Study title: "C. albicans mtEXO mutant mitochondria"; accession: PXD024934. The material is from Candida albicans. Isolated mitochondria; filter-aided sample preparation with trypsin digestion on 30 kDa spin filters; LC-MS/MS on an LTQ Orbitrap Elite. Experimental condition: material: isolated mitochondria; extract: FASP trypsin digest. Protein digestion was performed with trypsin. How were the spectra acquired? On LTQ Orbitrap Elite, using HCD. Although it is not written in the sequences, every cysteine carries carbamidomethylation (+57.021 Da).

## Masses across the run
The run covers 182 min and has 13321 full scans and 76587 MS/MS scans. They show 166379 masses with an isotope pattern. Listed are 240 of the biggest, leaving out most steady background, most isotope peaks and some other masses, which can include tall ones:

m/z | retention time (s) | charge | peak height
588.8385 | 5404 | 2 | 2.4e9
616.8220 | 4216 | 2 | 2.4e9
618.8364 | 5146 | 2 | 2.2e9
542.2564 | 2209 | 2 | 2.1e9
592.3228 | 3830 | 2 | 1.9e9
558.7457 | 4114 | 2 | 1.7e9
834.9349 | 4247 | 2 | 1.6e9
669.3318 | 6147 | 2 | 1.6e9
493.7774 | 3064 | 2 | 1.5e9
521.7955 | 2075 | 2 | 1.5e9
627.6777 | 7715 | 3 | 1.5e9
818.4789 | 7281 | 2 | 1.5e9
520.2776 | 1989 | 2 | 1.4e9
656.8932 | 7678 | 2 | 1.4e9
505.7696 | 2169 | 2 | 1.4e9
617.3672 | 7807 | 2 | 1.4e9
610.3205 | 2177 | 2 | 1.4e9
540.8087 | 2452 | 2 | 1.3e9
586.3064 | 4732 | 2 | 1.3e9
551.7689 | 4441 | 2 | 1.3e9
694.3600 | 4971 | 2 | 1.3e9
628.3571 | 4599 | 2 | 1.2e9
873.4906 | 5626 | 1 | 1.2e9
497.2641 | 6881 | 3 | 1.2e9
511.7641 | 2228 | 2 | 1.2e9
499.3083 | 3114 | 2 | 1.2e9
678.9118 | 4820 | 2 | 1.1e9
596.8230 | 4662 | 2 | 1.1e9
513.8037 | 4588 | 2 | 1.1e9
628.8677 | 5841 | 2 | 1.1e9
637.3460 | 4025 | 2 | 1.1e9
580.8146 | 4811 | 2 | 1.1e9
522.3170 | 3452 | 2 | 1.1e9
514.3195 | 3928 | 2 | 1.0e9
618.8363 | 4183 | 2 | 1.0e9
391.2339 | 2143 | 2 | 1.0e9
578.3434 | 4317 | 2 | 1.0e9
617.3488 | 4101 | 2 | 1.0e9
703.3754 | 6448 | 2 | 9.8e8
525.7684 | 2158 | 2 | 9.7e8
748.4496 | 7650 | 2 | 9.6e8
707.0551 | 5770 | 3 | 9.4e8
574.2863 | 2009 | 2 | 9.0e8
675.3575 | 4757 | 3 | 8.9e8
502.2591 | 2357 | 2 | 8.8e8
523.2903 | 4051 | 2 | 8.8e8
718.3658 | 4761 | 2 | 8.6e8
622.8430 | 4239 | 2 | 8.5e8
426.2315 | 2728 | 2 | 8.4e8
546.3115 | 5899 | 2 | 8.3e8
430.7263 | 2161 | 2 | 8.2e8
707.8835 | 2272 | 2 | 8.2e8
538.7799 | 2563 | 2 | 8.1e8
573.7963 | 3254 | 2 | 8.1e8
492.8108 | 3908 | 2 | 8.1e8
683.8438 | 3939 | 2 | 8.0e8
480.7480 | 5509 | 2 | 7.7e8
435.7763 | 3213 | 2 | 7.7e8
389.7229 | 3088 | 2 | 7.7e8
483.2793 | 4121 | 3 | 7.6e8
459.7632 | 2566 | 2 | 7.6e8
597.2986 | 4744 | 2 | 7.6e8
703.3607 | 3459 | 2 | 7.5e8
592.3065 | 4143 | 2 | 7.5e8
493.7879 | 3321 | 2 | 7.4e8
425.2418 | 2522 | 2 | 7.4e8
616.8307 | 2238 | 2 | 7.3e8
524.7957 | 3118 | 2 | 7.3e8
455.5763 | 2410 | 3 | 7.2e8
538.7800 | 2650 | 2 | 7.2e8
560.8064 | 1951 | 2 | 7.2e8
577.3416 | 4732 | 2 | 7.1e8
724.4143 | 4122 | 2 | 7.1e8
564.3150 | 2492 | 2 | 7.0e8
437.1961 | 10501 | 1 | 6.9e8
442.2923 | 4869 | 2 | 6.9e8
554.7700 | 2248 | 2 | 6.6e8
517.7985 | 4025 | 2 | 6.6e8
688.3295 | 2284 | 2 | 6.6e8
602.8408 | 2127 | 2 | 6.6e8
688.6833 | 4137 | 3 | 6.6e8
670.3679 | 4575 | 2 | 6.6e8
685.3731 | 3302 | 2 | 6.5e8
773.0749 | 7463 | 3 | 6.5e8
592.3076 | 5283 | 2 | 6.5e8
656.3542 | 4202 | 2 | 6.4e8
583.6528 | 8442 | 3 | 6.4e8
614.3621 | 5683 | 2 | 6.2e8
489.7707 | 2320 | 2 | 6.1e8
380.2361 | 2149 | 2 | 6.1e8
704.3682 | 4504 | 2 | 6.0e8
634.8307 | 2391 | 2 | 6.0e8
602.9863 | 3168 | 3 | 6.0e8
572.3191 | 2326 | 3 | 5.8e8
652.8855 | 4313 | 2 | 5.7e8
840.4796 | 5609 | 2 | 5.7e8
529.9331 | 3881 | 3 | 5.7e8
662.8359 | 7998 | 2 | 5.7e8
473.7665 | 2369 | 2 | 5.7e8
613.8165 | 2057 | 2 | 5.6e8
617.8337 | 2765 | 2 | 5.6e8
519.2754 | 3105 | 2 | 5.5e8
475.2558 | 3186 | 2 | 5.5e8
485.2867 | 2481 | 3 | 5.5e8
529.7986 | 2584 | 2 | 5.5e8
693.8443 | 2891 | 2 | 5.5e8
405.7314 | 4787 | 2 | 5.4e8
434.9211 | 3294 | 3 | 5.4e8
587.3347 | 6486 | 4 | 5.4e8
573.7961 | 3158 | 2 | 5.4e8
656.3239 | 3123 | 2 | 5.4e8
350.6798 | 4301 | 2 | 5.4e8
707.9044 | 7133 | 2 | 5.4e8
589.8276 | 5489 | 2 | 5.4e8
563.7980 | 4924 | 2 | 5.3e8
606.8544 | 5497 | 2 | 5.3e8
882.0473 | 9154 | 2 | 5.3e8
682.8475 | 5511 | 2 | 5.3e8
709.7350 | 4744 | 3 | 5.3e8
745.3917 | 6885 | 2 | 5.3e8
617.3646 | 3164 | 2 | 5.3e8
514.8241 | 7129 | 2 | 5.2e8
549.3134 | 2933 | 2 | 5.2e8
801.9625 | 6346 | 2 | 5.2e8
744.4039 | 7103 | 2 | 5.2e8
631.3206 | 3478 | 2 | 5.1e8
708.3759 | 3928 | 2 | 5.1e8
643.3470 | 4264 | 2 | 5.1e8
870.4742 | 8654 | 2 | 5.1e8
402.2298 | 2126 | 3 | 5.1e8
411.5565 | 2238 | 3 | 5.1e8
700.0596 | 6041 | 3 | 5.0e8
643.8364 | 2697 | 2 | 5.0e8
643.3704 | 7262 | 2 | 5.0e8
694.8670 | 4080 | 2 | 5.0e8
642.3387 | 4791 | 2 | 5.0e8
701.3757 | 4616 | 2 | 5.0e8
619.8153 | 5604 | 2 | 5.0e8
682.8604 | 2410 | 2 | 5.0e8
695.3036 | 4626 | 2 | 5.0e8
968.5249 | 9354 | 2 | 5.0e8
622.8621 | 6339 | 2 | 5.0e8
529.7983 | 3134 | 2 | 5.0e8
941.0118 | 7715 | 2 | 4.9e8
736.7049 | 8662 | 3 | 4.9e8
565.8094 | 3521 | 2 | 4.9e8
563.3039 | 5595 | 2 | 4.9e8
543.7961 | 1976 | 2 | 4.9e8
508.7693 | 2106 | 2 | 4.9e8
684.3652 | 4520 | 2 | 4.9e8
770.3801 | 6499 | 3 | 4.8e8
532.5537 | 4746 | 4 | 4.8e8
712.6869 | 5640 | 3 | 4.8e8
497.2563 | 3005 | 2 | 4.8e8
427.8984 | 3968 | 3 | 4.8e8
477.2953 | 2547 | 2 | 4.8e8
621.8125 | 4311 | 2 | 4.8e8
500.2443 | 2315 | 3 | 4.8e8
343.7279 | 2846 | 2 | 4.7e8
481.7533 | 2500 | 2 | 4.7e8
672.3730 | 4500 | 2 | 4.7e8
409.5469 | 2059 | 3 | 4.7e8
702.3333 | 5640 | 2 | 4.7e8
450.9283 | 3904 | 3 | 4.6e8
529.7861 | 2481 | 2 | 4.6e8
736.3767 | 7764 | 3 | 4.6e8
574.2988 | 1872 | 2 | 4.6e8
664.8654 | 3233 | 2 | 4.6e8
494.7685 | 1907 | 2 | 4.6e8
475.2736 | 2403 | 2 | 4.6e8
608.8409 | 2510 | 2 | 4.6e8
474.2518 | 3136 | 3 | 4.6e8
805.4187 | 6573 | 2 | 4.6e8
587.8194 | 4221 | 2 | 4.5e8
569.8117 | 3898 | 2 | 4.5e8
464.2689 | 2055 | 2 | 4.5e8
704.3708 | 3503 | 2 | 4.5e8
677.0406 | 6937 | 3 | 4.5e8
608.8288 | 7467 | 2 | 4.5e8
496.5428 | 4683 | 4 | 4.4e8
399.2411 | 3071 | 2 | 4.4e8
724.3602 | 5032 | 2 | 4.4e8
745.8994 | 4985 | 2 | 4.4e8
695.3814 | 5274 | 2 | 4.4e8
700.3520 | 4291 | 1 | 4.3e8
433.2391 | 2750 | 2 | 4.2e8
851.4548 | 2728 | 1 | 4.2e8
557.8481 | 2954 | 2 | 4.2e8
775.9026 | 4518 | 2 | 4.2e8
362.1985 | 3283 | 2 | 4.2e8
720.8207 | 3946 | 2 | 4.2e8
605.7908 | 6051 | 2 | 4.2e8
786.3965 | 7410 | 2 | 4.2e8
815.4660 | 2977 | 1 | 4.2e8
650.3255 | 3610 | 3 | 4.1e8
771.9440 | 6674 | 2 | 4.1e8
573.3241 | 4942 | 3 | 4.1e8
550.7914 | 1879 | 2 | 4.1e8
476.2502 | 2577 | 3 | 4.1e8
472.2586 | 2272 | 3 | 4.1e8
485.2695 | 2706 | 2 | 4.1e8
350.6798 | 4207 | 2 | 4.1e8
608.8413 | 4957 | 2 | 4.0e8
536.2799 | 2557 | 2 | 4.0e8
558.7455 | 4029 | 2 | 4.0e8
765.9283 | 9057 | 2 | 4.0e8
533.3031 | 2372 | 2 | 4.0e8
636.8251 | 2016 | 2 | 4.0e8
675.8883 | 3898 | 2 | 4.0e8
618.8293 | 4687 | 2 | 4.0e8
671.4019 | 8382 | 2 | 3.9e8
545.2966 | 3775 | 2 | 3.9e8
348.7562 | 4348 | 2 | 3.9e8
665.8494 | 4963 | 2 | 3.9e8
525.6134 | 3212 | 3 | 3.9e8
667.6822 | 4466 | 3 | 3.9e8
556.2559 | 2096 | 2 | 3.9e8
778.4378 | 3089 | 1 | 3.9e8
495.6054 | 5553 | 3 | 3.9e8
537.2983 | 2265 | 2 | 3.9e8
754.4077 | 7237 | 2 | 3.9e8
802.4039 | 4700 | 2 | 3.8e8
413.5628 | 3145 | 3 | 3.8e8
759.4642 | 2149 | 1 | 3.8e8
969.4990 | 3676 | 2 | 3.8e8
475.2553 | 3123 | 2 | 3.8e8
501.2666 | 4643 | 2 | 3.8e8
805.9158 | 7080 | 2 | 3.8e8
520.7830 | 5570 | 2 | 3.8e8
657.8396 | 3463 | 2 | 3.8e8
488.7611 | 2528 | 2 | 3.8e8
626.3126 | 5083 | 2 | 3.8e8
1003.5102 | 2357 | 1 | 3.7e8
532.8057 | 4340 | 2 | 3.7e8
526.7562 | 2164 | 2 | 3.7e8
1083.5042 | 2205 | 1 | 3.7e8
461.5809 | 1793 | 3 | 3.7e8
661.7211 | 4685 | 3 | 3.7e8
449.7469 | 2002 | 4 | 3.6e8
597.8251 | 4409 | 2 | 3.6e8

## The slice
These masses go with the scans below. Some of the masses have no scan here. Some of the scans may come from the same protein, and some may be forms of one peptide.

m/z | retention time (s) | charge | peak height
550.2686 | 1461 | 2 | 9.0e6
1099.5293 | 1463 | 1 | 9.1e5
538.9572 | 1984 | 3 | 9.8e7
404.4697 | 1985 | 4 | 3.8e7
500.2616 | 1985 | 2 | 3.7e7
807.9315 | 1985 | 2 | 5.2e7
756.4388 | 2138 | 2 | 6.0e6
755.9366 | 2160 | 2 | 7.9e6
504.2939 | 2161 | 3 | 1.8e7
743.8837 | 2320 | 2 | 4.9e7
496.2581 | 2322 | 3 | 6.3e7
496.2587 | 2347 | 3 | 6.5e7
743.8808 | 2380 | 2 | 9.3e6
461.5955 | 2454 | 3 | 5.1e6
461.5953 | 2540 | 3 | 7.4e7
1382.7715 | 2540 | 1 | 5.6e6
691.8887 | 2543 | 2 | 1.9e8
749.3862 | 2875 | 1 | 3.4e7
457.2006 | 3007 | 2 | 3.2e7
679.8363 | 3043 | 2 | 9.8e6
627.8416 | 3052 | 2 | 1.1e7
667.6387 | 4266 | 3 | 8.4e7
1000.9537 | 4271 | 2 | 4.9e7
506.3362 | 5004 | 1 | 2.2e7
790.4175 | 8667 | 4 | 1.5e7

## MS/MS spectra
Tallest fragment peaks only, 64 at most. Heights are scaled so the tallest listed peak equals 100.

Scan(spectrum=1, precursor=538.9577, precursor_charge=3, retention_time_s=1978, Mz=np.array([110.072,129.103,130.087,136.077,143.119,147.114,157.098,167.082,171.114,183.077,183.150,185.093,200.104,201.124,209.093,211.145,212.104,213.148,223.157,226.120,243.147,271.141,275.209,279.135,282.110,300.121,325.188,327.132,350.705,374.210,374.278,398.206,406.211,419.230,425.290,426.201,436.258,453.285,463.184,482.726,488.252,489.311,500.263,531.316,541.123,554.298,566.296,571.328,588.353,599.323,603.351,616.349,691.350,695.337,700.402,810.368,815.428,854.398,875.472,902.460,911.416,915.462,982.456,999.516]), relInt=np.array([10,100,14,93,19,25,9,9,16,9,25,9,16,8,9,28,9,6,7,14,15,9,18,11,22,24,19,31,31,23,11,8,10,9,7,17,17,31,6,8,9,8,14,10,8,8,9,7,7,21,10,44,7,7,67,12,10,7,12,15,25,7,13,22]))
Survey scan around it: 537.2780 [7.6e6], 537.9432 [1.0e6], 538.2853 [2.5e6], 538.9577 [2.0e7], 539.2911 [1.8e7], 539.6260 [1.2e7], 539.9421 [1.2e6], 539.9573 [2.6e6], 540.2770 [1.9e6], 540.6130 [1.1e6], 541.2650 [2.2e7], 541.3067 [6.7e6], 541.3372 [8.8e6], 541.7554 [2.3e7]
Proposed peptides: {"KNPIYPSDPNDVKK": 0.99}
Source protein: NADH-ubiquinone oxidoreductase (CAALFM_CR02620CA, Q5A222)
Ions assigned: 129.103 = y1-H2O, 130.087 = y1-NH3, 136.077 = imm. Y, 147.114 = y1, 157.098 = int PS-CO, 167.082 = int PS-H2O, 183.150 = int PI-CO, 185.093 = int PS, 211.145 = int PI, 212.104 = int NP, 226.120 = b2-NH3, 243.147 = b2, 275.209 = y2, 282.110 = int PSD-H2O, 300.121 = int PSD, 325.188 = int NPI, 327.132 = int DPN, 350.705 = y6^2, 374.210 = int PIY, 374.278 = y3, 425.290 = a4, 426.201 = int PNDV, 436.258 = b4-NH3, 453.285 = b4, 463.184 = int YPSD, 488.252 = int NPIY, 489.311 = y4, 500.263 = y9^2, 554.298 = int PNDVK, 588.353 = a5, 599.323 = b5-NH3, 603.351 = y5, 616.349 = b5, 700.402 = y6, 815.428 = y7, 902.460 = y8, 915.462 = b8, 999.516 = y9

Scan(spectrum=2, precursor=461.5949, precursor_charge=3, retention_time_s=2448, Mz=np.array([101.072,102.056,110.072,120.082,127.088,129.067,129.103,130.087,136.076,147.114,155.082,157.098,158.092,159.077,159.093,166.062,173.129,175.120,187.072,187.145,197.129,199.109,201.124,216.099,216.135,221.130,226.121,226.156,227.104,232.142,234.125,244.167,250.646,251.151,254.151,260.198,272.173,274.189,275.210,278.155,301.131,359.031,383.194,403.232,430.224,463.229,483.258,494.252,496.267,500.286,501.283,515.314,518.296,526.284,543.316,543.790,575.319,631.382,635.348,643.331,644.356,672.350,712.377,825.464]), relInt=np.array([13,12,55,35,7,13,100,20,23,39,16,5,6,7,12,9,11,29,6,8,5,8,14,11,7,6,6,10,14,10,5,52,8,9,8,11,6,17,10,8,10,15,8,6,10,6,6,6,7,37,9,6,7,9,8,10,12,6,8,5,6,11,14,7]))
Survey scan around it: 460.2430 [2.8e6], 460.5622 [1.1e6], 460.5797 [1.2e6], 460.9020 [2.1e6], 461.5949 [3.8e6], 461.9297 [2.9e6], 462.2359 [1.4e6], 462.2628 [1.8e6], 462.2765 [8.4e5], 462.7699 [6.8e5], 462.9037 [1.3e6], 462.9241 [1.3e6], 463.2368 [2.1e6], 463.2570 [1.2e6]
Proposed peptides: {"IPGVEQQIQDKK": 0.99}
Source protein: NADH-ubiquinone oxidoreductase (CAALFM_CR02620CA, Q5A222)
Ions assigned: 101.072 = imm. Q, 102.056 = imm. E, 129.103 = y1-H2O, 130.087 = y1-NH3, 147.114 = y1, 250.646 = y4-H2O^2, 275.210 = y2, 500.286 = y4-H2O, 518.296 = y4, 631.382 = y5, 635.348 = y11^2

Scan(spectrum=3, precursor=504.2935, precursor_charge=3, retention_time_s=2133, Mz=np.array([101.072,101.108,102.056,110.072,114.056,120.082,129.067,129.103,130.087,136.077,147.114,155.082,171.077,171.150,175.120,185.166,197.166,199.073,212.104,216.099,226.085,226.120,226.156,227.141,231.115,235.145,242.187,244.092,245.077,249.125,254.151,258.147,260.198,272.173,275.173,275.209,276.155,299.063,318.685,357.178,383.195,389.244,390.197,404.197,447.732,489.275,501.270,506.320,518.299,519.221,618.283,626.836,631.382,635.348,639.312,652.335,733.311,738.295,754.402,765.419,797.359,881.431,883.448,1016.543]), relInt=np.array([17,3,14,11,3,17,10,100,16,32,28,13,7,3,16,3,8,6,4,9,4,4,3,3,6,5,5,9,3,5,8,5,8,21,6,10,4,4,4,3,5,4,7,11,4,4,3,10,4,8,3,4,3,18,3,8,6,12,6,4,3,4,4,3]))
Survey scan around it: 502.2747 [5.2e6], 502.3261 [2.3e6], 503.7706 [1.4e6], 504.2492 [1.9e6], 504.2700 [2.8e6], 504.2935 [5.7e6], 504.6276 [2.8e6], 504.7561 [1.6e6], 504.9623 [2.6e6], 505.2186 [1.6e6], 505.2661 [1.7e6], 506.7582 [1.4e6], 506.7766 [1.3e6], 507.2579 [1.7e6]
Against scan 2, the neutral mass is about 128.10 Da heavier. Shared peaks include scan 2's y1, y2, y4, y5 and y11^2.
Proposed peptides: {"KIPGVEQQIQDKK": 0.99}
Source protein: NADH-ubiquinone oxidoreductase (CAALFM_CR02620CA, Q5A222)
Ions assigned: 101.072 = imm. Q, 101.108 = a1, 102.056 = imm. E, 129.103 = y1-H2O, 130.087 = y1-NH3, 147.114 = y1, 242.187 = b2, 275.209 = y2, 501.270 = y4-NH3, 518.299 = y4, 626.836 = y11-NH3^2, 631.382 = y5, 635.348 = y11^2, 1016.543 = y8

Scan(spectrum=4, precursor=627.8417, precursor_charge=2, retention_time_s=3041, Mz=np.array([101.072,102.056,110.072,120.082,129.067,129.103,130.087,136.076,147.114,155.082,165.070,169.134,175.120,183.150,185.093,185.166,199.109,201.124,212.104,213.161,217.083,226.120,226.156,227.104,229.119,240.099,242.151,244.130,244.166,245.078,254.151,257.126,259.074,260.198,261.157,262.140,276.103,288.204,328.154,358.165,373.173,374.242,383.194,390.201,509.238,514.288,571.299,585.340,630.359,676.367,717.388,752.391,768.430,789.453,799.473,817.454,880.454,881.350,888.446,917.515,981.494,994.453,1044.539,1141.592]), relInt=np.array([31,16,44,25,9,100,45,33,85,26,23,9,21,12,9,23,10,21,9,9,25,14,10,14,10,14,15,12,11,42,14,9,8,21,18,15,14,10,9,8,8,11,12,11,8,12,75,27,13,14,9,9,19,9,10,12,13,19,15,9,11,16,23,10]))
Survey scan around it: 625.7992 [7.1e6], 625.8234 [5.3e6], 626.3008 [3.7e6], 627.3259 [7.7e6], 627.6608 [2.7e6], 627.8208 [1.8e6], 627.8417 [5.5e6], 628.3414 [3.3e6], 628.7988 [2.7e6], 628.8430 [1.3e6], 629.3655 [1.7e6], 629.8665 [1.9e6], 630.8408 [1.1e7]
Against scan 2, the neutral mass is about 128.09 Da lighter. The peaks in common include that scan's y1. Shifted by that mass, divided by the ion's charge: that scan's y4 to 390.201 (y3 here), y11^2 to 571.299 (y10^2 here).
Proposed peptides: {"IPGVEQQIQDK": 0.99}
Source protein: NADH-ubiquinone oxidoreductase (CAALFM_CR02620CA, Q5A222)
Ions assigned: 101.072 = imm. Q, 102.056 = imm. E, 129.103 = y1-H2O, 130.087 = y1-NH3, 147.114 = y1, 183.150 = a2, 244.130 = y2-H2O, 254.151 = int PGV, 262.140 = y2, 373.173 = y3-NH3, 383.194 = int PGVE, 390.201 = y3, 571.299 = y10^2, 752.391 = b7, 888.446 = y7, 1044.539 = y9, 1141.592 = y10

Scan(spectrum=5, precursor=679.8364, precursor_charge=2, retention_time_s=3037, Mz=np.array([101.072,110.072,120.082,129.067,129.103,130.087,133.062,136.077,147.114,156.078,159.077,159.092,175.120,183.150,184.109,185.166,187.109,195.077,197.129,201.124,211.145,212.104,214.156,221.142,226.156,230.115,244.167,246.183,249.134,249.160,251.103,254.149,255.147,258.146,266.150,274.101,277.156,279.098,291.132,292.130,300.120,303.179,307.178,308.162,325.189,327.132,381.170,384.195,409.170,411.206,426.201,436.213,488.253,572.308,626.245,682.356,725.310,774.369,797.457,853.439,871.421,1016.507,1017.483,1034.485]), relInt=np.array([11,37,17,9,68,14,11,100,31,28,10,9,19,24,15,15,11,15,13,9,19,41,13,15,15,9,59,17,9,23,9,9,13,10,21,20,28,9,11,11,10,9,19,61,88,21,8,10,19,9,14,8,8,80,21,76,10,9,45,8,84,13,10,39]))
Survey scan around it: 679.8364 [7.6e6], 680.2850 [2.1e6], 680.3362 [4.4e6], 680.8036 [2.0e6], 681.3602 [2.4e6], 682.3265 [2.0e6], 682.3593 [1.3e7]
Proposed peptides: {"NPIYPSDPNDVK": 0.99}
Source protein: NADH-ubiquinone oxidoreductase (CAALFM_CR02620CA, Q5A222)
Ions assigned: 129.103 = y1-H2O, 130.087 = y1-NH3, 136.077 = imm. Y, 147.114 = y1, 183.150 = int PI-CO, 184.109 = a2, 195.077 = b2-NH3, 211.145 = int PI, 212.104 = b2, 246.183 = y2, 249.160 = int IY-CO, 277.156 = int IY, 300.120 = int PSD, 307.178 = b3-H2O, 308.162 = b3-NH3, 325.189 = b3, 327.132 = int DPN, 426.201 = int PNDV, 436.213 = y8^2, 488.253 = b4, 572.308 = y5, 626.245 = int PSDPND, 774.369 = y7, 871.421 = y8, 1034.485 = y9

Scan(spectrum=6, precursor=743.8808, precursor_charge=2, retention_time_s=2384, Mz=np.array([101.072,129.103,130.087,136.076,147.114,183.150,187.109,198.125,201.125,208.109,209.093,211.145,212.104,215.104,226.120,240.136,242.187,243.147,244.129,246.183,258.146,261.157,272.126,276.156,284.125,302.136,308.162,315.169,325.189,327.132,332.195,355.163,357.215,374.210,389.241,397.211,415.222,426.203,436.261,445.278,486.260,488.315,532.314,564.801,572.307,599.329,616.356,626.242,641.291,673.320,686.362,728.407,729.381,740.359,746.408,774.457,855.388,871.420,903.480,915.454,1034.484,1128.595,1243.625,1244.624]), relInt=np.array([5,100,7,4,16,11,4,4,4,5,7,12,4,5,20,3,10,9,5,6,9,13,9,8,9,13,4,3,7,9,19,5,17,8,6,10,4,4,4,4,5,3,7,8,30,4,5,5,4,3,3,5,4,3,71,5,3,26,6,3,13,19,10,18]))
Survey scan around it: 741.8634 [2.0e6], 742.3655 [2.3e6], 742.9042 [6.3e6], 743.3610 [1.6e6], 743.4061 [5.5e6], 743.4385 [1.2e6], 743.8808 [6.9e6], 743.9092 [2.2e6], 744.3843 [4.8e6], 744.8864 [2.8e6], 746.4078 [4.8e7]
Against scan 5, the neutral mass is about 128.09 Da heavier. The peaks in common include scan 5's y1, y2, y5, y8 and y9.
Proposed peptides: {"KNPIYPSDPNDVK": 0.99}
Source protein: NADH-ubiquinone oxidoreductase (CAALFM_CR02620CA, Q5A222)
Ions assigned: 129.103 = y1-H2O, 130.087 = y1-NH3, 136.076 = imm. Y, 147.114 = y1, 226.120 = b2-NH3, 243.147 = b2, 246.183 = y2, 325.189 = int NPI, 327.132 = int DPN, 374.210 = int PIY, 426.203 = int PNDV, 436.261 = b4-NH3, 572.307 = y5, 626.242 = int PSDPND, 673.320 = int PIYPSD, 871.420 = y8, 915.454 = b8, 1034.484 = y9, 1244.624 = y11
Probably co-isolated: LKDPQESAQVIEK/2 at m/z 742.90, with 242.187 = b2, 276.156 = y2, 357.215 = b3, 389.241 = y3, 488.315 = y4, 903.480 = y8, 1128.595 = y10, 1243.625 = y11

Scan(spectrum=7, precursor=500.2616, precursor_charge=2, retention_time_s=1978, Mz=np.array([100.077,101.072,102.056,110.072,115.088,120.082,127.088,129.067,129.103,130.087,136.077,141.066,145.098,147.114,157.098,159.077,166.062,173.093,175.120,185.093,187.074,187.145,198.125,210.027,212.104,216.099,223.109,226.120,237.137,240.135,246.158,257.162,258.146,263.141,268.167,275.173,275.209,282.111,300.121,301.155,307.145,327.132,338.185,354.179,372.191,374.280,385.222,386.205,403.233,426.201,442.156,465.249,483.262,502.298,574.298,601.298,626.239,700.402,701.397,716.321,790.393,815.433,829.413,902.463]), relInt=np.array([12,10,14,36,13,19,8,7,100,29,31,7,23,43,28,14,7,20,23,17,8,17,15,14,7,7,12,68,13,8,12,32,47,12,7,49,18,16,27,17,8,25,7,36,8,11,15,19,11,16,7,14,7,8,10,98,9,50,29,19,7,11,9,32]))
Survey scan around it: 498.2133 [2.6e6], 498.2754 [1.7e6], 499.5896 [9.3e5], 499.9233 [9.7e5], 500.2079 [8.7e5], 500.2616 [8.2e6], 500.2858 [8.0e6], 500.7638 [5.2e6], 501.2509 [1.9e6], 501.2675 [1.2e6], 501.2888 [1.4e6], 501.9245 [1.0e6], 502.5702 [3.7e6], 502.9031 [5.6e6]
Compared with scan 1, this peptide measures about 615.34 Da lighter. The two peak together, so the shorter may have broken off the longer in the ion source. Recurring here: that scan's y1, y2, y3, y6, y7 and y8. Shifted by that mass: scan 1's b8 to 300.121 (b3 here).
Proposed peptides: {"PSDPNDVKK": 0.99}
Source protein: NADH-ubiquinone oxidoreductase (CAALFM_CR02620CA, Q5A222)
Ions assigned: 129.103 = y1-H2O, 130.087 = y1-NH3, 147.114 = y1, 157.098 = a2, 185.093 = b2, 275.209 = y2, 282.111 = b3-H2O, 300.121 = b3, 327.132 = int DPN, 374.280 = y3, 426.201 = int PNDV, 442.156 = int DPND, 626.239 = b6, 700.402 = y6, 815.433 = y7, 902.463 = y8

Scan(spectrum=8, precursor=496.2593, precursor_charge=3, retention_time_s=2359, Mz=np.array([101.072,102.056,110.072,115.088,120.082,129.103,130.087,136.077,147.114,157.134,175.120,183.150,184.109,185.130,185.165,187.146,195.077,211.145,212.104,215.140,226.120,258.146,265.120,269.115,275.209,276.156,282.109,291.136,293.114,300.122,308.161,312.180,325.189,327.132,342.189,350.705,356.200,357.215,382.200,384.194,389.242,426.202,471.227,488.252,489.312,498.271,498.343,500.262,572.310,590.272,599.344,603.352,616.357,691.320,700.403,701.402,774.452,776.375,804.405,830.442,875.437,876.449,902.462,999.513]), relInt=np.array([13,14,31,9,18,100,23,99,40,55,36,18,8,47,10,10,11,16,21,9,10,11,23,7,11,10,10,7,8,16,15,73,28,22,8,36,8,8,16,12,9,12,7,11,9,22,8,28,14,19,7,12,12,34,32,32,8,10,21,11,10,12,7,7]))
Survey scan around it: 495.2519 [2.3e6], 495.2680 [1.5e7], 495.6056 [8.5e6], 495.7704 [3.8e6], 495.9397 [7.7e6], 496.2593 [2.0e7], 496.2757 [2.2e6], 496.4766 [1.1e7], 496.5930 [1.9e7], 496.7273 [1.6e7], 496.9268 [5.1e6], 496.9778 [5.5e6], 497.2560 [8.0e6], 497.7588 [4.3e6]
Compared with scan 1, the neutral mass is about 128.10 Da lighter. The peaks in common include that scan's y1, y2, y5, y6, y6^2, y8, y9 and y9^2. Shifted by that mass: scan 1's b4 to 325.189 (b3 here), b5 to 488.252 (b4 here).
Proposed peptides: {"NPIYPSDPNDVKK": 0.99}
Source protein: NADH-ubiquinone oxidoreductase (CAALFM_CR02620CA, Q5A222)
Ions assigned: 129.103 = y1-H2O, 130.087 = y1-NH3, 136.077 = imm. Y, 147.114 = y1, 184.109 = a2, 195.077 = b2-NH3, 212.104 = b2, 275.209 = y2, 282.109 = int PSD-H2O, 300.122 = int PSD, 308.161 = b3-NH3, 325.189 = b3, 327.132 = int DPN, 342.189 = y6-NH3^2, 350.705 = y6^2, 426.202 = int PNDV, 471.227 = b4-NH3, 488.252 = b4, 500.262 = y9^2, 603.352 = y5, 700.403 = y6, 902.462 = y8, 999.513 = y9

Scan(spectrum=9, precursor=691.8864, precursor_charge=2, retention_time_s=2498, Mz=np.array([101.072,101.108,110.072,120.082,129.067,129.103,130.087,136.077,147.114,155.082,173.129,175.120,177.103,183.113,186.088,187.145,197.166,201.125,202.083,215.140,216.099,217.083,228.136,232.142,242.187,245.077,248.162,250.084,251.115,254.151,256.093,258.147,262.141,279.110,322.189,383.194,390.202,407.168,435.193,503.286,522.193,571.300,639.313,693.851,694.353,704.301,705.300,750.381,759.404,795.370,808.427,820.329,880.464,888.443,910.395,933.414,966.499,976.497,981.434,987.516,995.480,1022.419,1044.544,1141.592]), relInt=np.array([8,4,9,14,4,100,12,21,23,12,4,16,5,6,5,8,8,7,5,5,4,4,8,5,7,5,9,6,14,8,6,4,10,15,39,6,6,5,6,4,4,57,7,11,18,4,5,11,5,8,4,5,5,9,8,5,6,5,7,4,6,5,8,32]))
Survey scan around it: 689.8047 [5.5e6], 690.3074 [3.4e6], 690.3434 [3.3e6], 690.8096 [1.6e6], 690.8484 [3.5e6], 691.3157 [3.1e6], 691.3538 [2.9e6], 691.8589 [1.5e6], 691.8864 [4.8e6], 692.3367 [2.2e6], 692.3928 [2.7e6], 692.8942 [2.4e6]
Against scan 4, the neutral mass is about 128.09 Da heavier. The peaks in common include scan 4's y1, y2, y3, y7, y9, y10 and y10^2.
Proposed peptides: {"KIPGVEQQIQDK": 0.99}
Source protein: NADH-ubiquinone oxidoreductase (CAALFM_CR02620CA, Q5A222)
Ions assigned: 101.072 = imm. Q, 101.108 = a1, 129.103 = y1-H2O, 130.087 = y1-NH3, 147.114 = y1, 242.187 = b2, 254.151 = int PGV, 262.141 = y2, 383.194 = int PGVE, 390.202 = y3, 503.286 = y4, 571.300 = y10^2, 639.313 = int PGVEQQ, 759.404 = y6, 888.443 = y7, 987.516 = y8, 1044.544 = y9, 1141.592 = y10

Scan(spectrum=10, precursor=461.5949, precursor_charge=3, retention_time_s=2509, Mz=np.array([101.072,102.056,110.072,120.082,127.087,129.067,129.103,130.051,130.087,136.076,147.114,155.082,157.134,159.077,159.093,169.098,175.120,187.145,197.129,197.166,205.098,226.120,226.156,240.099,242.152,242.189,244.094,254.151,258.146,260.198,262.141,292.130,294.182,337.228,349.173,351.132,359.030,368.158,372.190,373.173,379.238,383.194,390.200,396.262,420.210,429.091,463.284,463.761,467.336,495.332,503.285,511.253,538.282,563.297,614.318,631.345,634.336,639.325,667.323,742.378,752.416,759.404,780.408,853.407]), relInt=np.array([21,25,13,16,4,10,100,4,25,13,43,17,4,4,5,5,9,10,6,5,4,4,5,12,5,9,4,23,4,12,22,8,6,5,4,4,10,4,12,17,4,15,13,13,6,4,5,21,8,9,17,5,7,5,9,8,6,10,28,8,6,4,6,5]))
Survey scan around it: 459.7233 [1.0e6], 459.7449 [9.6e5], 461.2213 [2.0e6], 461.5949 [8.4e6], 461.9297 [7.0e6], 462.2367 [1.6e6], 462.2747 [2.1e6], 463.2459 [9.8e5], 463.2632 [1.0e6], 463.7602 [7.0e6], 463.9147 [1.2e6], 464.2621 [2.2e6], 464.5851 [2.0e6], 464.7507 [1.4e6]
Same neutral mass as scan 9, in a different charge state and at about the same time. Shared peaks include that scan's b2, y1, y2, y3, y4 and y6.
Proposed peptides: {"KIPGVEQQIQDK": 0.99}
Source protein: NADH-ubiquinone oxidoreductase (CAALFM_CR02620CA, Q5A222)
Ions assigned: 101.072 = imm. Q, 102.056 = imm. E, 129.103 = y1-H2O, 130.087 = y1-NH3, 147.114 = y1, 242.189 = b2, 254.151 = int PGV, 262.141 = y2, 372.190 = y3-H2O, 373.173 = y3-NH3, 379.238 = b4-NH3, 383.194 = int PGVE, 390.200 = y3, 396.262 = b4, 467.336 = a5, 495.332 = b5, 503.285 = y4, 511.253 = int PGVEQ, 614.318 = y5-NH3, 631.345 = y5, 742.378 = y6-NH3, 759.404 = y6

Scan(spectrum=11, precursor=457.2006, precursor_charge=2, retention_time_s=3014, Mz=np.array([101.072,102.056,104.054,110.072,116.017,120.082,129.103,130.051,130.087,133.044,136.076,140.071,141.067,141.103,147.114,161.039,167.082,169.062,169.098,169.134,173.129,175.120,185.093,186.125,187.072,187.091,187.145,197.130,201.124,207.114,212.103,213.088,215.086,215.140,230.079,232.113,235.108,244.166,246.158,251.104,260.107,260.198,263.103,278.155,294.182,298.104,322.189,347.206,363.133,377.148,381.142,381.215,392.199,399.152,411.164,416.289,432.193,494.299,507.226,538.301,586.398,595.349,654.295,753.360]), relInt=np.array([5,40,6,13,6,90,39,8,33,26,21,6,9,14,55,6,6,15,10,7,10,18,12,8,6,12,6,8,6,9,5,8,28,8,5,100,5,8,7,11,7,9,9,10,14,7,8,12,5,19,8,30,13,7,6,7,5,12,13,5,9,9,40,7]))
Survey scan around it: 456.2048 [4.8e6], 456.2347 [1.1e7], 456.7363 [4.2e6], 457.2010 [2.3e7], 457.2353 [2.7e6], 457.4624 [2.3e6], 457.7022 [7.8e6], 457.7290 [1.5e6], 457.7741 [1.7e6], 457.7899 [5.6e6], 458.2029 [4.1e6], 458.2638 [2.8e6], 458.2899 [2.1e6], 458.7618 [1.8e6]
Proposed peptides: {"CVFDNMK": 0.99}
Source protein: NADH-ubiquinone oxidoreductase (CAALFM_CR02620CA, Q5A222)
Ions assigned: 104.054 = imm. M, 120.082 = imm. F, 129.103 = y1-H2O, 130.087 = y1-NH3, 133.044 = a1, 147.114 = y1, 230.079 = int DN, 232.113 = a2, 235.108 = int FD-CO, 260.107 = b2, 263.103 = int FD, 278.155 = y2, 377.148 = int FDN, 392.199 = y3, 507.226 = y4, 654.295 = y5, 753.360 = y6

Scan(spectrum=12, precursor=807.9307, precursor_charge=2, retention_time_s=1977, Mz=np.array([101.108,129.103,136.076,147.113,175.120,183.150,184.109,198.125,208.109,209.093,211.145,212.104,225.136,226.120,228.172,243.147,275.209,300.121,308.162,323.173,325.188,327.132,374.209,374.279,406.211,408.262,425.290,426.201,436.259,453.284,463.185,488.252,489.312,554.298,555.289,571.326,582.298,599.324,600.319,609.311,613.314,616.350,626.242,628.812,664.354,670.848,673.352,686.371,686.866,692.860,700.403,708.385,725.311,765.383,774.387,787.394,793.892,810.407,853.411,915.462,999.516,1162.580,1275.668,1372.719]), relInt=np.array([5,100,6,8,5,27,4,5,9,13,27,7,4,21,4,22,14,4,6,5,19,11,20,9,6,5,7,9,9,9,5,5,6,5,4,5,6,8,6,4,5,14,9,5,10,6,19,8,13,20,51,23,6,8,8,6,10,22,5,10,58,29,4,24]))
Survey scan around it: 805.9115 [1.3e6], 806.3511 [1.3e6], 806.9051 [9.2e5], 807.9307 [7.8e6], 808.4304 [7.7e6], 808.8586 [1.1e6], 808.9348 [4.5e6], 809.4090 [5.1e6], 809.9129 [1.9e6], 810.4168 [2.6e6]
Same neutral mass as scan 1, in a different charge state and at about the same time. The peaks in common include that scan's b4, b5, b8, y1, y2, y3, y6 and y9.
Proposed peptides: {"KNPIYPSDPNDVKK": 0.99}
Source protein: NADH-ubiquinone oxidoreductase (CAALFM_CR02620CA, Q5A222)
Ions assigned: 101.108 = a1, 129.103 = y1-H2O, 136.076 = imm. Y, 147.113 = y1, 225.136 = b2-H2O, 226.120 = b2-NH3, 243.147 = b2, 275.209 = y2, 300.121 = int PSD, 323.173 = b3-NH3, 325.188 = int NPI, 327.132 = int DPN, 374.209 = int PIY, 374.279 = y3, 425.290 = a4, 426.201 = int PNDV, 436.259 = b4-NH3, 453.284 = b4, 463.185 = int YPSD, 488.252 = int NPIY, 554.298 = int PNDVK, 599.324 = b5-NH3, 616.350 = b5, 626.242 = int PSDPND, 686.866 = y12^2, 700.403 = y6, 915.462 = b8, 999.516 = y9, 1162.580 = y10, 1275.668 = y11, 1372.719 = y12

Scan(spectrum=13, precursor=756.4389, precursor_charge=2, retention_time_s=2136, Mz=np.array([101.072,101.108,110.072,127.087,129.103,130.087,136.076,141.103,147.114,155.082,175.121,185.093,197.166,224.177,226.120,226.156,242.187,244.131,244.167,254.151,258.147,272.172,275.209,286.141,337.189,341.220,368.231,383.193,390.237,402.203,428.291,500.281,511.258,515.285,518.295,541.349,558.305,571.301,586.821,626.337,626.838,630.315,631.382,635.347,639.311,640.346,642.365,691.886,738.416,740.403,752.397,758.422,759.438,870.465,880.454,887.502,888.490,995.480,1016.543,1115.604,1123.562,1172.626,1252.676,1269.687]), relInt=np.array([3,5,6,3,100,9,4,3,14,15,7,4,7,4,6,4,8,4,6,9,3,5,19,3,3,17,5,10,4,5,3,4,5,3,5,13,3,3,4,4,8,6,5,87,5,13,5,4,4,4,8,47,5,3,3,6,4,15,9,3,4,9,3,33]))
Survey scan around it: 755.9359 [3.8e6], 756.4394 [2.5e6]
Proposed peptides: {"KIPGVEQQIQDKK via the M+1 peak": 0.99}
Source protein: NADH-ubiquinone oxidoreductase (CAALFM_CR02620CA, Q5A222)
Ions assigned: 101.072 = imm. Q, 101.108 = a1, 127.087 = int PG-CO, 129.103 = y1-H2O, 130.087 = y1-NH3, 147.114 = y1, 155.082 = int PG, 224.177 = b2-H2O, 242.187 = b2, 244.131 = int DK, 254.151 = int PGV, 275.209 = y2, 286.141 = int GVE, 383.193 = int PGVE, 390.237 = y3, 500.281 = y4-H2O, 511.258 = int PGVEQ, 518.295 = y4, 558.305 = y9^2, 586.821 = y10^2, 626.337 = y11-H2O^2, 626.838 = y11-NH3^2, 631.382 = y5, 635.347 = y11^2, 639.311 = int PGVEQQ, 691.886 = y12^2, 759.438 = y6, 870.465 = y7-NH3, 887.502 = y7, 1016.543 = y8, 1115.604 = y9, 1172.626 = y10, 1269.687 = y11

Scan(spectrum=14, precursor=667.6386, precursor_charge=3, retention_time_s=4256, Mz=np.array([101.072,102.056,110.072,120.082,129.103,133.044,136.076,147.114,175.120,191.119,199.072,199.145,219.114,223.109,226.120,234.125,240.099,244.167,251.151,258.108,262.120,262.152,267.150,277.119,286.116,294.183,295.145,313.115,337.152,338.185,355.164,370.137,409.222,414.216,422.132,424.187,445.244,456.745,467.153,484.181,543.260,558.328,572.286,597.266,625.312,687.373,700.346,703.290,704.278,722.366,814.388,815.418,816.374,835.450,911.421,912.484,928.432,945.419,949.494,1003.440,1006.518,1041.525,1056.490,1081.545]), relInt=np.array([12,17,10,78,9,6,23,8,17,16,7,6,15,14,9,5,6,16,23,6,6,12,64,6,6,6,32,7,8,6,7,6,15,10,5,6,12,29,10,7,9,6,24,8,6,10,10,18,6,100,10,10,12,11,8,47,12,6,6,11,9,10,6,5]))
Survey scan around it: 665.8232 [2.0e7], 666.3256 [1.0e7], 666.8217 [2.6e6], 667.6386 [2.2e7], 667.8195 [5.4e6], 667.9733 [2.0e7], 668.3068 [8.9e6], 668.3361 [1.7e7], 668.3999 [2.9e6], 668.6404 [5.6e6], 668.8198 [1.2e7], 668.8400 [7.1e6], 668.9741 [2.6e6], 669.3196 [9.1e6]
Proposed peptides: {"LHYECLEQNNQYFSR": 0.99}
Source protein: NADH-ubiquinone oxidoreductase (CAALFM_CR02620CA, Q5A222)
Ions assigned: 101.072 = imm. Q, 102.056 = imm. E, 110.072 = imm. H, 120.082 = imm. F, 133.044 = imm. C(cam), 136.076 = imm. Y, 175.120 = y1, 251.151 = b2, 262.152 = y2, 409.222 = y3, 414.216 = b3, 543.260 = b4, 572.286 = y4, 700.346 = y5, 703.290 = b5, 814.388 = y6, 816.374 = b6, 928.432 = y7, 945.419 = b7, 1056.490 = y8

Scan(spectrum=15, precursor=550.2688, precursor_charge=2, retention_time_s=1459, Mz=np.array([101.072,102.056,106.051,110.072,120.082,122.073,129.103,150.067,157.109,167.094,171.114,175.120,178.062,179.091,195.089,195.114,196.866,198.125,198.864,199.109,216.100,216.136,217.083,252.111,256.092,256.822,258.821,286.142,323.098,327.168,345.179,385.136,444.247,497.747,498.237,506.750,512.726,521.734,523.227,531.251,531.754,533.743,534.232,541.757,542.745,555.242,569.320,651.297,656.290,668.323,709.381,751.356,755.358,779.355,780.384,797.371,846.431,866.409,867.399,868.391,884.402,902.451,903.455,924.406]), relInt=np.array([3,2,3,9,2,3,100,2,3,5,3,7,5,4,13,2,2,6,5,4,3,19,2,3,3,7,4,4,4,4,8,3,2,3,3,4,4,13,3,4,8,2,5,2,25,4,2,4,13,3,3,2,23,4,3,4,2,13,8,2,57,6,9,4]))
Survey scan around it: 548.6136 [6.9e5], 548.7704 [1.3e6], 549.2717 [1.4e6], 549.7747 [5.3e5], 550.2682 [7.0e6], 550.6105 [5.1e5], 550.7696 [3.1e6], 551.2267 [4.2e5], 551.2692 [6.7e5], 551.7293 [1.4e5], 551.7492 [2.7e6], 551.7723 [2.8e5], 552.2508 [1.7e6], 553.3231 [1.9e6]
Proposed peptides: {"SKEVTAVEQS, carrying a sodium ion in place of a proton (+21.982 Da) at an undetermined site": 0.90}
Source protein: NADH-ubiquinone oxidoreductase (CAALFM_CR02620CA, Q5A222)
Ions assigned: 101.072 = imm. Q, 102.056 = imm. E, 106.051 = y1, 198.125 = b2-H2O, 199.109 = b2-NH3, 216.100 = y2-H2O, 216.136 = b2, 217.083 = y2-NH3, 327.168 = b3-H2O, 345.179 = b3, 385.136 = y3, 444.247 = b4, 497.747 = b9^2, 498.237 = y9-NH3^2, 506.750 = y9^2, 541.757 = p-NH3^2, 555.242 = y5, 656.290 = y6, 755.358 = y7, 884.402 = y8

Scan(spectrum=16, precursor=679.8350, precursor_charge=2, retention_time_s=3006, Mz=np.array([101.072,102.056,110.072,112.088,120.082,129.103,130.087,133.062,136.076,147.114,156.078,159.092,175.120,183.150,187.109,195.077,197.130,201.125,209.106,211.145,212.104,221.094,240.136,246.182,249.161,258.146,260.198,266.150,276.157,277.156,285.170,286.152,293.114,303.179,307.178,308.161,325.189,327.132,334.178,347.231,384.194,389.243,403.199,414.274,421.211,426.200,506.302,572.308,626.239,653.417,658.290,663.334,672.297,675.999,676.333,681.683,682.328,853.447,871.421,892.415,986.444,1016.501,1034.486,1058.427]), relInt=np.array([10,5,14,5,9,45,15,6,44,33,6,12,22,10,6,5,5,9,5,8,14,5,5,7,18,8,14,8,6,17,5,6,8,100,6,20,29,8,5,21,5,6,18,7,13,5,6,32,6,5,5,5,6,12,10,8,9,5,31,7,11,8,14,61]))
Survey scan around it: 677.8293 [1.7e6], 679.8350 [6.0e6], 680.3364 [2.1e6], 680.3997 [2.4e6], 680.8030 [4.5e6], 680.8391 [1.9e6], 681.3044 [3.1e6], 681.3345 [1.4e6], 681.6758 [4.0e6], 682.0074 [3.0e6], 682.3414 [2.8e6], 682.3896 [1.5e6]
The same precursor as scan 5. Recurring here: that scan's b2, b3, y1, y2, y5, y8 and y9.
Proposed peptides: {"NPIYPSDPNDVK": 0.99}
Source protein: NADH-ubiquinone oxidoreductase (CAALFM_CR02620CA, Q5A222)
Ions assigned: 129.103 = y1-H2O, 130.087 = y1-NH3, 136.076 = imm. Y, 147.114 = y1, 195.077 = b2-NH3, 212.104 = b2, 246.182 = y2, 307.178 = b3-H2O, 308.161 = b3-NH3, 325.189 = b3, 327.132 = int DPN, 426.200 = int PNDV, 572.308 = y5, 871.421 = y8, 1034.486 = y9

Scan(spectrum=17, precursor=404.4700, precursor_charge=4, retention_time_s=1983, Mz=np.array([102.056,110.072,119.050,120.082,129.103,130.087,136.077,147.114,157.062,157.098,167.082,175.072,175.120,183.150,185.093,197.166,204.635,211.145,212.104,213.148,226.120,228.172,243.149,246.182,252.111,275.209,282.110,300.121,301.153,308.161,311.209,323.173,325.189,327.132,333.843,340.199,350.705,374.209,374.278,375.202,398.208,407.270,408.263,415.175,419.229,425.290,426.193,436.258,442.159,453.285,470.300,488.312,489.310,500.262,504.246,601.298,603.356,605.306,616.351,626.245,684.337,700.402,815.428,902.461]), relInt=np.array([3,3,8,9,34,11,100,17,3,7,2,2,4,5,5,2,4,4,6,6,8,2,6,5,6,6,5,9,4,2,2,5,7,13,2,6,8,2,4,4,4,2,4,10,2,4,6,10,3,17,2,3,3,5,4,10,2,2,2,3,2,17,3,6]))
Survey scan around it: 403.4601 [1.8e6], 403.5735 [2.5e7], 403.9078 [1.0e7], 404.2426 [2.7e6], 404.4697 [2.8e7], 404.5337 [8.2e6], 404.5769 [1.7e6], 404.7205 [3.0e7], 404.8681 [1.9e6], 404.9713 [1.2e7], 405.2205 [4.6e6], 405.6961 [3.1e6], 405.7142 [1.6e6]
The same neutral mass as scan 1, in a different charge state and at about the same time. Recurring here: scan 1's y2, y3, y4, y6, y6^2, y7, y8 and y9^2.
Proposed peptides: {"KNPIYPSDPNDVKK": 0.99}
Source protein: NADH-ubiquinone oxidoreductase (CAALFM_CR02620CA, Q5A222)
Ions assigned: 129.103 = y1-H2O, 130.087 = y1-NH3, 136.077 = imm. Y, 147.114 = y1, 157.098 = int PS-CO, 167.082 = int PS-H2O, 183.150 = int PI-CO, 185.093 = int PS, 211.145 = int PI, 212.104 = int NP, 226.120 = b2-NH3, 228.172 = int VK, 243.149 = b2, 275.209 = y2, 282.110 = int PSD-H2O, 300.121 = int PSD, 323.173 = b3-NH3, 325.189 = int NPI, 327.132 = int DPN, 333.843 = y9^3, 340.199 = b3, 350.705 = y6^2, 374.209 = int PIY, 374.278 = y3, 425.290 = a4, 436.258 = b4-NH3, 442.159 = int DPND, 453.285 = b4, 489.310 = y4, 500.262 = y9^2, 616.351 = b5, 626.245 = int PSDPND, 700.402 = y6, 815.428 = y7, 902.461 = y8

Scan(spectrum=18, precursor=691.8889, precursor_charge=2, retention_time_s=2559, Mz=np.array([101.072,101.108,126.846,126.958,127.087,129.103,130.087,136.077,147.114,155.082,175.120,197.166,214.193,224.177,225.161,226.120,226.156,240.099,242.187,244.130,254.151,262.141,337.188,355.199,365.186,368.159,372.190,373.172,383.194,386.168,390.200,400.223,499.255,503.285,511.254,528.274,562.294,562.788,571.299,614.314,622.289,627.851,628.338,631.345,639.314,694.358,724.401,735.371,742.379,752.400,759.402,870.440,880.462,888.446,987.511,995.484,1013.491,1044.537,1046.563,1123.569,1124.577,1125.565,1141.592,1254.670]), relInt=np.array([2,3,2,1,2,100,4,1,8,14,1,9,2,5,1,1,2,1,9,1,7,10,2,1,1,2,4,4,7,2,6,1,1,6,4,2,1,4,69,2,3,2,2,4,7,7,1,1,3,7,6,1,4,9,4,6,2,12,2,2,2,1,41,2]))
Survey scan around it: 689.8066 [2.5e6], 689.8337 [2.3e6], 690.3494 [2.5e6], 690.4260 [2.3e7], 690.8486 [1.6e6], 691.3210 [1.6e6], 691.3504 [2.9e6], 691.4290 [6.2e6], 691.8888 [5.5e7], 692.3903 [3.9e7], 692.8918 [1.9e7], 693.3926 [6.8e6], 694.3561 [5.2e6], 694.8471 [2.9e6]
Same neutral mass as scan 10, at another charge. Recurring here: scan 10's b2, y1, y2, y3, y4, y5 and y6.
Proposed peptides: {"KIPGVEQQIQDK": 0.99}
Source protein: NADH-ubiquinone oxidoreductase (CAALFM_CR02620CA, Q5A222)
Ions assigned: 101.072 = imm. Q, 101.108 = a1, 127.087 = int PG-CO, 129.103 = y1-H2O, 130.087 = y1-NH3, 147.114 = y1, 155.082 = int PG, 214.193 = a2, 224.177 = b2-H2O, 225.161 = b2-NH3, 242.187 = b2, 244.130 = y2-H2O, 254.151 = int PGV, 262.141 = y2, 368.159 = int EQQ-H2O, 372.190 = y3-H2O, 373.172 = y3-NH3, 383.194 = int PGVE, 386.168 = int EQQ, 390.200 = y3, 499.255 = int EQQI, 503.285 = y4, 511.254 = int PGVEQ, 562.294 = y10-H2O^2, 562.788 = y10-NH3^2, 571.299 = y10^2, 614.314 = y5-NH3, 631.345 = y5, 639.314 = int PGVEQQ, 742.379 = y6-NH3, 759.402 = y6, 870.440 = y7-H2O, 888.446 = y7, 987.511 = y8, 1044.537 = y9, 1141.592 = y10, 1254.670 = y11

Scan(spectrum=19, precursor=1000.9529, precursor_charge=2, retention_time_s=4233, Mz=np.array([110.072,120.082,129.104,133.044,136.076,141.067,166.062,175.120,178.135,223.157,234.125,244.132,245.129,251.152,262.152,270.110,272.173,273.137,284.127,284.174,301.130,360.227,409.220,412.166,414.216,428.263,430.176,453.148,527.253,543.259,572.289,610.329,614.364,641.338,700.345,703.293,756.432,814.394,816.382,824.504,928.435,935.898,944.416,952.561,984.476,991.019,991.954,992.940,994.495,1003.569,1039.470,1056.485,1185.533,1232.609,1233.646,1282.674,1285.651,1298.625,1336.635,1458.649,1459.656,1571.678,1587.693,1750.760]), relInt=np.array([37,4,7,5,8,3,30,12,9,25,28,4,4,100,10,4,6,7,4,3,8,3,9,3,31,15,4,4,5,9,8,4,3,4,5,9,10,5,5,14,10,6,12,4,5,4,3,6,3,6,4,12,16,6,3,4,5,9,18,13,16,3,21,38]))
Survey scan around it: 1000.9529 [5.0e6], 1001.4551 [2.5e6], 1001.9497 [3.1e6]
The same neutral mass as scan 14, at another charge and at about the same time. Shared peaks include that scan's y1, y2, y3, y4, y5, y6, y7 and y8.
Proposed peptides: {"LHYECLEQNNQYFSR": 0.99}
Source protein: NADH-ubiquinone oxidoreductase (CAALFM_CR02620CA, Q5A222)
Ions assigned: 110.072 = imm. H, 120.082 = imm. F, 133.044 = imm. C(cam), 136.076 = imm. Y, 175.120 = y1, 223.157 = a2, 245.129 = y2-NH3, 251.152 = b2, 262.152 = y2, 273.137 = int HY-CO, 301.130 = int HY, 409.220 = y3, 412.166 = int HYE-H2O, 414.216 = b3, 430.176 = int HYE, 453.148 = int YEC, 543.259 = b4, 572.289 = y4, 700.345 = y5, 703.293 = b5, 814.394 = y6, 816.382 = b6, 928.435 = y7, 935.898 = y14-NH3^2, 944.416 = y14^2, 991.954 = p-H2O^2, 1039.470 = y8-NH3, 1056.485 = y8, 1185.533 = y9, 1298.625 = y10, 1458.649 = y11, 1459.656 = y11 isotope, 1587.693 = y12, 1750.760 = y13

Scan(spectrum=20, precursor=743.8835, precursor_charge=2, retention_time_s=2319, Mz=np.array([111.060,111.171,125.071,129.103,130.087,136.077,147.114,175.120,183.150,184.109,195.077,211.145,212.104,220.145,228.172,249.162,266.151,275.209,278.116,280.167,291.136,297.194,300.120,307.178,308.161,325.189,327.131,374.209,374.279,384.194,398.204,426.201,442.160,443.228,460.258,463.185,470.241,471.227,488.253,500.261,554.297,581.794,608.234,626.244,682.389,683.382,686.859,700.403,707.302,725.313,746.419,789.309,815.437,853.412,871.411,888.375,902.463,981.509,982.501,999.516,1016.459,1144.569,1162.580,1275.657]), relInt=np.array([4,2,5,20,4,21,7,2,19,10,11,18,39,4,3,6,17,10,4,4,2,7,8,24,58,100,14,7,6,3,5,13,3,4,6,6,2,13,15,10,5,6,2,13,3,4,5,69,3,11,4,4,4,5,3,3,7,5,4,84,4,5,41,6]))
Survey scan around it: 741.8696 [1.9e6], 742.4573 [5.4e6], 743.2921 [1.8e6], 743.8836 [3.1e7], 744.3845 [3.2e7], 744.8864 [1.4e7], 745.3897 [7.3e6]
Same neutral mass as scan 8, at another charge. Recurring here: scan 8's b3, b4, y1, y2, y6, y8, y9 and y9^2.
Proposed peptides: {"NPIYPSDPNDVKK": 0.99}
Source protein: NADH-ubiquinone oxidoreductase (CAALFM_CR02620CA, Q5A222)
Ions assigned: 129.103 = y1-H2O, 130.087 = y1-NH3, 136.077 = imm. Y, 147.114 = y1, 183.150 = int PI-CO, 184.109 = a2, 195.077 = b2-NH3, 211.145 = int PI, 212.104 = b2, 228.172 = int VK, 275.209 = y2, 297.194 = a3, 300.120 = int PSD, 307.178 = b3-H2O, 308.161 = b3-NH3, 325.189 = b3, 327.131 = int DPN, 374.209 = int PIY, 374.279 = y3, 426.201 = int PNDV, 442.160 = int DPND, 460.258 = a4, 463.185 = int YPSD, 470.241 = b4-H2O, 471.227 = b4-NH3, 488.253 = b4, 500.261 = y9^2, 554.297 = int PNDVK, 581.794 = y10^2, 626.244 = int PSDPND, 682.389 = y6-H2O, 683.382 = y6-NH3, 686.859 = y12^2, 700.403 = y6, 815.437 = y7, 902.463 = y8, 981.509 = y9-H2O, 999.516 = y9, 1144.569 = y10-H2O, 1162.580 = y10, 1275.657 = y11

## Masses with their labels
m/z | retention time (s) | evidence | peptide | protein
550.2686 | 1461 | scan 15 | SKEVTAVEQS plus a sodium ion in place of a proton (+21.982 Da), site not determined | NADH-ubiquinone oxidoreductase (Q5A222)
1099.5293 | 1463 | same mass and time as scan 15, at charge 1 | SKEVTAVEQS + a sodium ion in place of a proton (+21.982 Da) (site open) | NADH-ubiquinone oxidoreductase (Q5A222)
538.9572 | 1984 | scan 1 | KNPIYPSDPNDVKK | NADH-ubiquinone oxidoreductase (Q5A222)
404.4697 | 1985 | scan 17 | KNPIYPSDPNDVKK | NADH-ubiquinone oxidoreductase (Q5A222)
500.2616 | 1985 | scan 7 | PSDPNDVKK | NADH-ubiquinone oxidoreductase (Q5A222)
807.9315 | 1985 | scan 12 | KNPIYPSDPNDVKK | NADH-ubiquinone oxidoreductase (Q5A222)
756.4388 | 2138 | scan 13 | KIPGVEQQIQDKK via the M+1 peak | NADH-ubiquinone oxidoreductase (Q5A222)
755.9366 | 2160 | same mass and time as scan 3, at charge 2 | KIPGVEQQIQDKK | NADH-ubiquinone oxidoreductase (Q5A222)
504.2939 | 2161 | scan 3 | KIPGVEQQIQDKK | NADH-ubiquinone oxidoreductase (Q5A222)
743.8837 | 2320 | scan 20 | NPIYPSDPNDVKK | NADH-ubiquinone oxidoreductase (Q5A222)
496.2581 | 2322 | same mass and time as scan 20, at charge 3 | NPIYPSDPNDVKK | NADH-ubiquinone oxidoreductase (Q5A222)
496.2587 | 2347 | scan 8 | NPIYPSDPNDVKK | NADH-ubiquinone oxidoreductase (Q5A222)
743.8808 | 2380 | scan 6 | KNPIYPSDPNDVK | NADH-ubiquinone oxidoreductase (Q5A222)
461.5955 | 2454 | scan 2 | IPGVEQQIQDKK | NADH-ubiquinone oxidoreductase (Q5A222)
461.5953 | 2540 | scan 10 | KIPGVEQQIQDK | NADH-ubiquinone oxidoreductase (Q5A222)
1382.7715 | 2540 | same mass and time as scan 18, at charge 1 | KIPGVEQQIQDK | NADH-ubiquinone oxidoreductase (Q5A222)
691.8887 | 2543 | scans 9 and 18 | KIPGVEQQIQDK | NADH-ubiquinone oxidoreductase (Q5A222)
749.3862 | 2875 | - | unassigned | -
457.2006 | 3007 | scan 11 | CVFDNMK | NADH-ubiquinone oxidoreductase (Q5A222)
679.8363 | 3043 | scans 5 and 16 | NPIYPSDPNDVK | NADH-ubiquinone oxidoreductase (Q5A222)
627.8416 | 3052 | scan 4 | IPGVEQQIQDK | NADH-ubiquinone oxidoreductase (Q5A222)
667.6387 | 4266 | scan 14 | LHYECLEQNNQYFSR | NADH-ubiquinone oxidoreductase (Q5A222)
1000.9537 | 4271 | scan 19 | LHYECLEQNNQYFSR | NADH-ubiquinone oxidoreductase (Q5A222)
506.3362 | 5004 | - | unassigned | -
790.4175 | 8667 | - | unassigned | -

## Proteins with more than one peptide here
- Scans 1, 2, 3, 4, 5, 6, 7, 8, 9, 10, 11, 12, 13, 14, 15, 16, 17, 18, 19 and 20: 12 peptides of NADH-ubiquinone oxidoreductase (CAALFM_CR02620CA, Q5A222). These scans cover residues 99-113, 124-130, 134-159 and 166-175 of its 175 residues.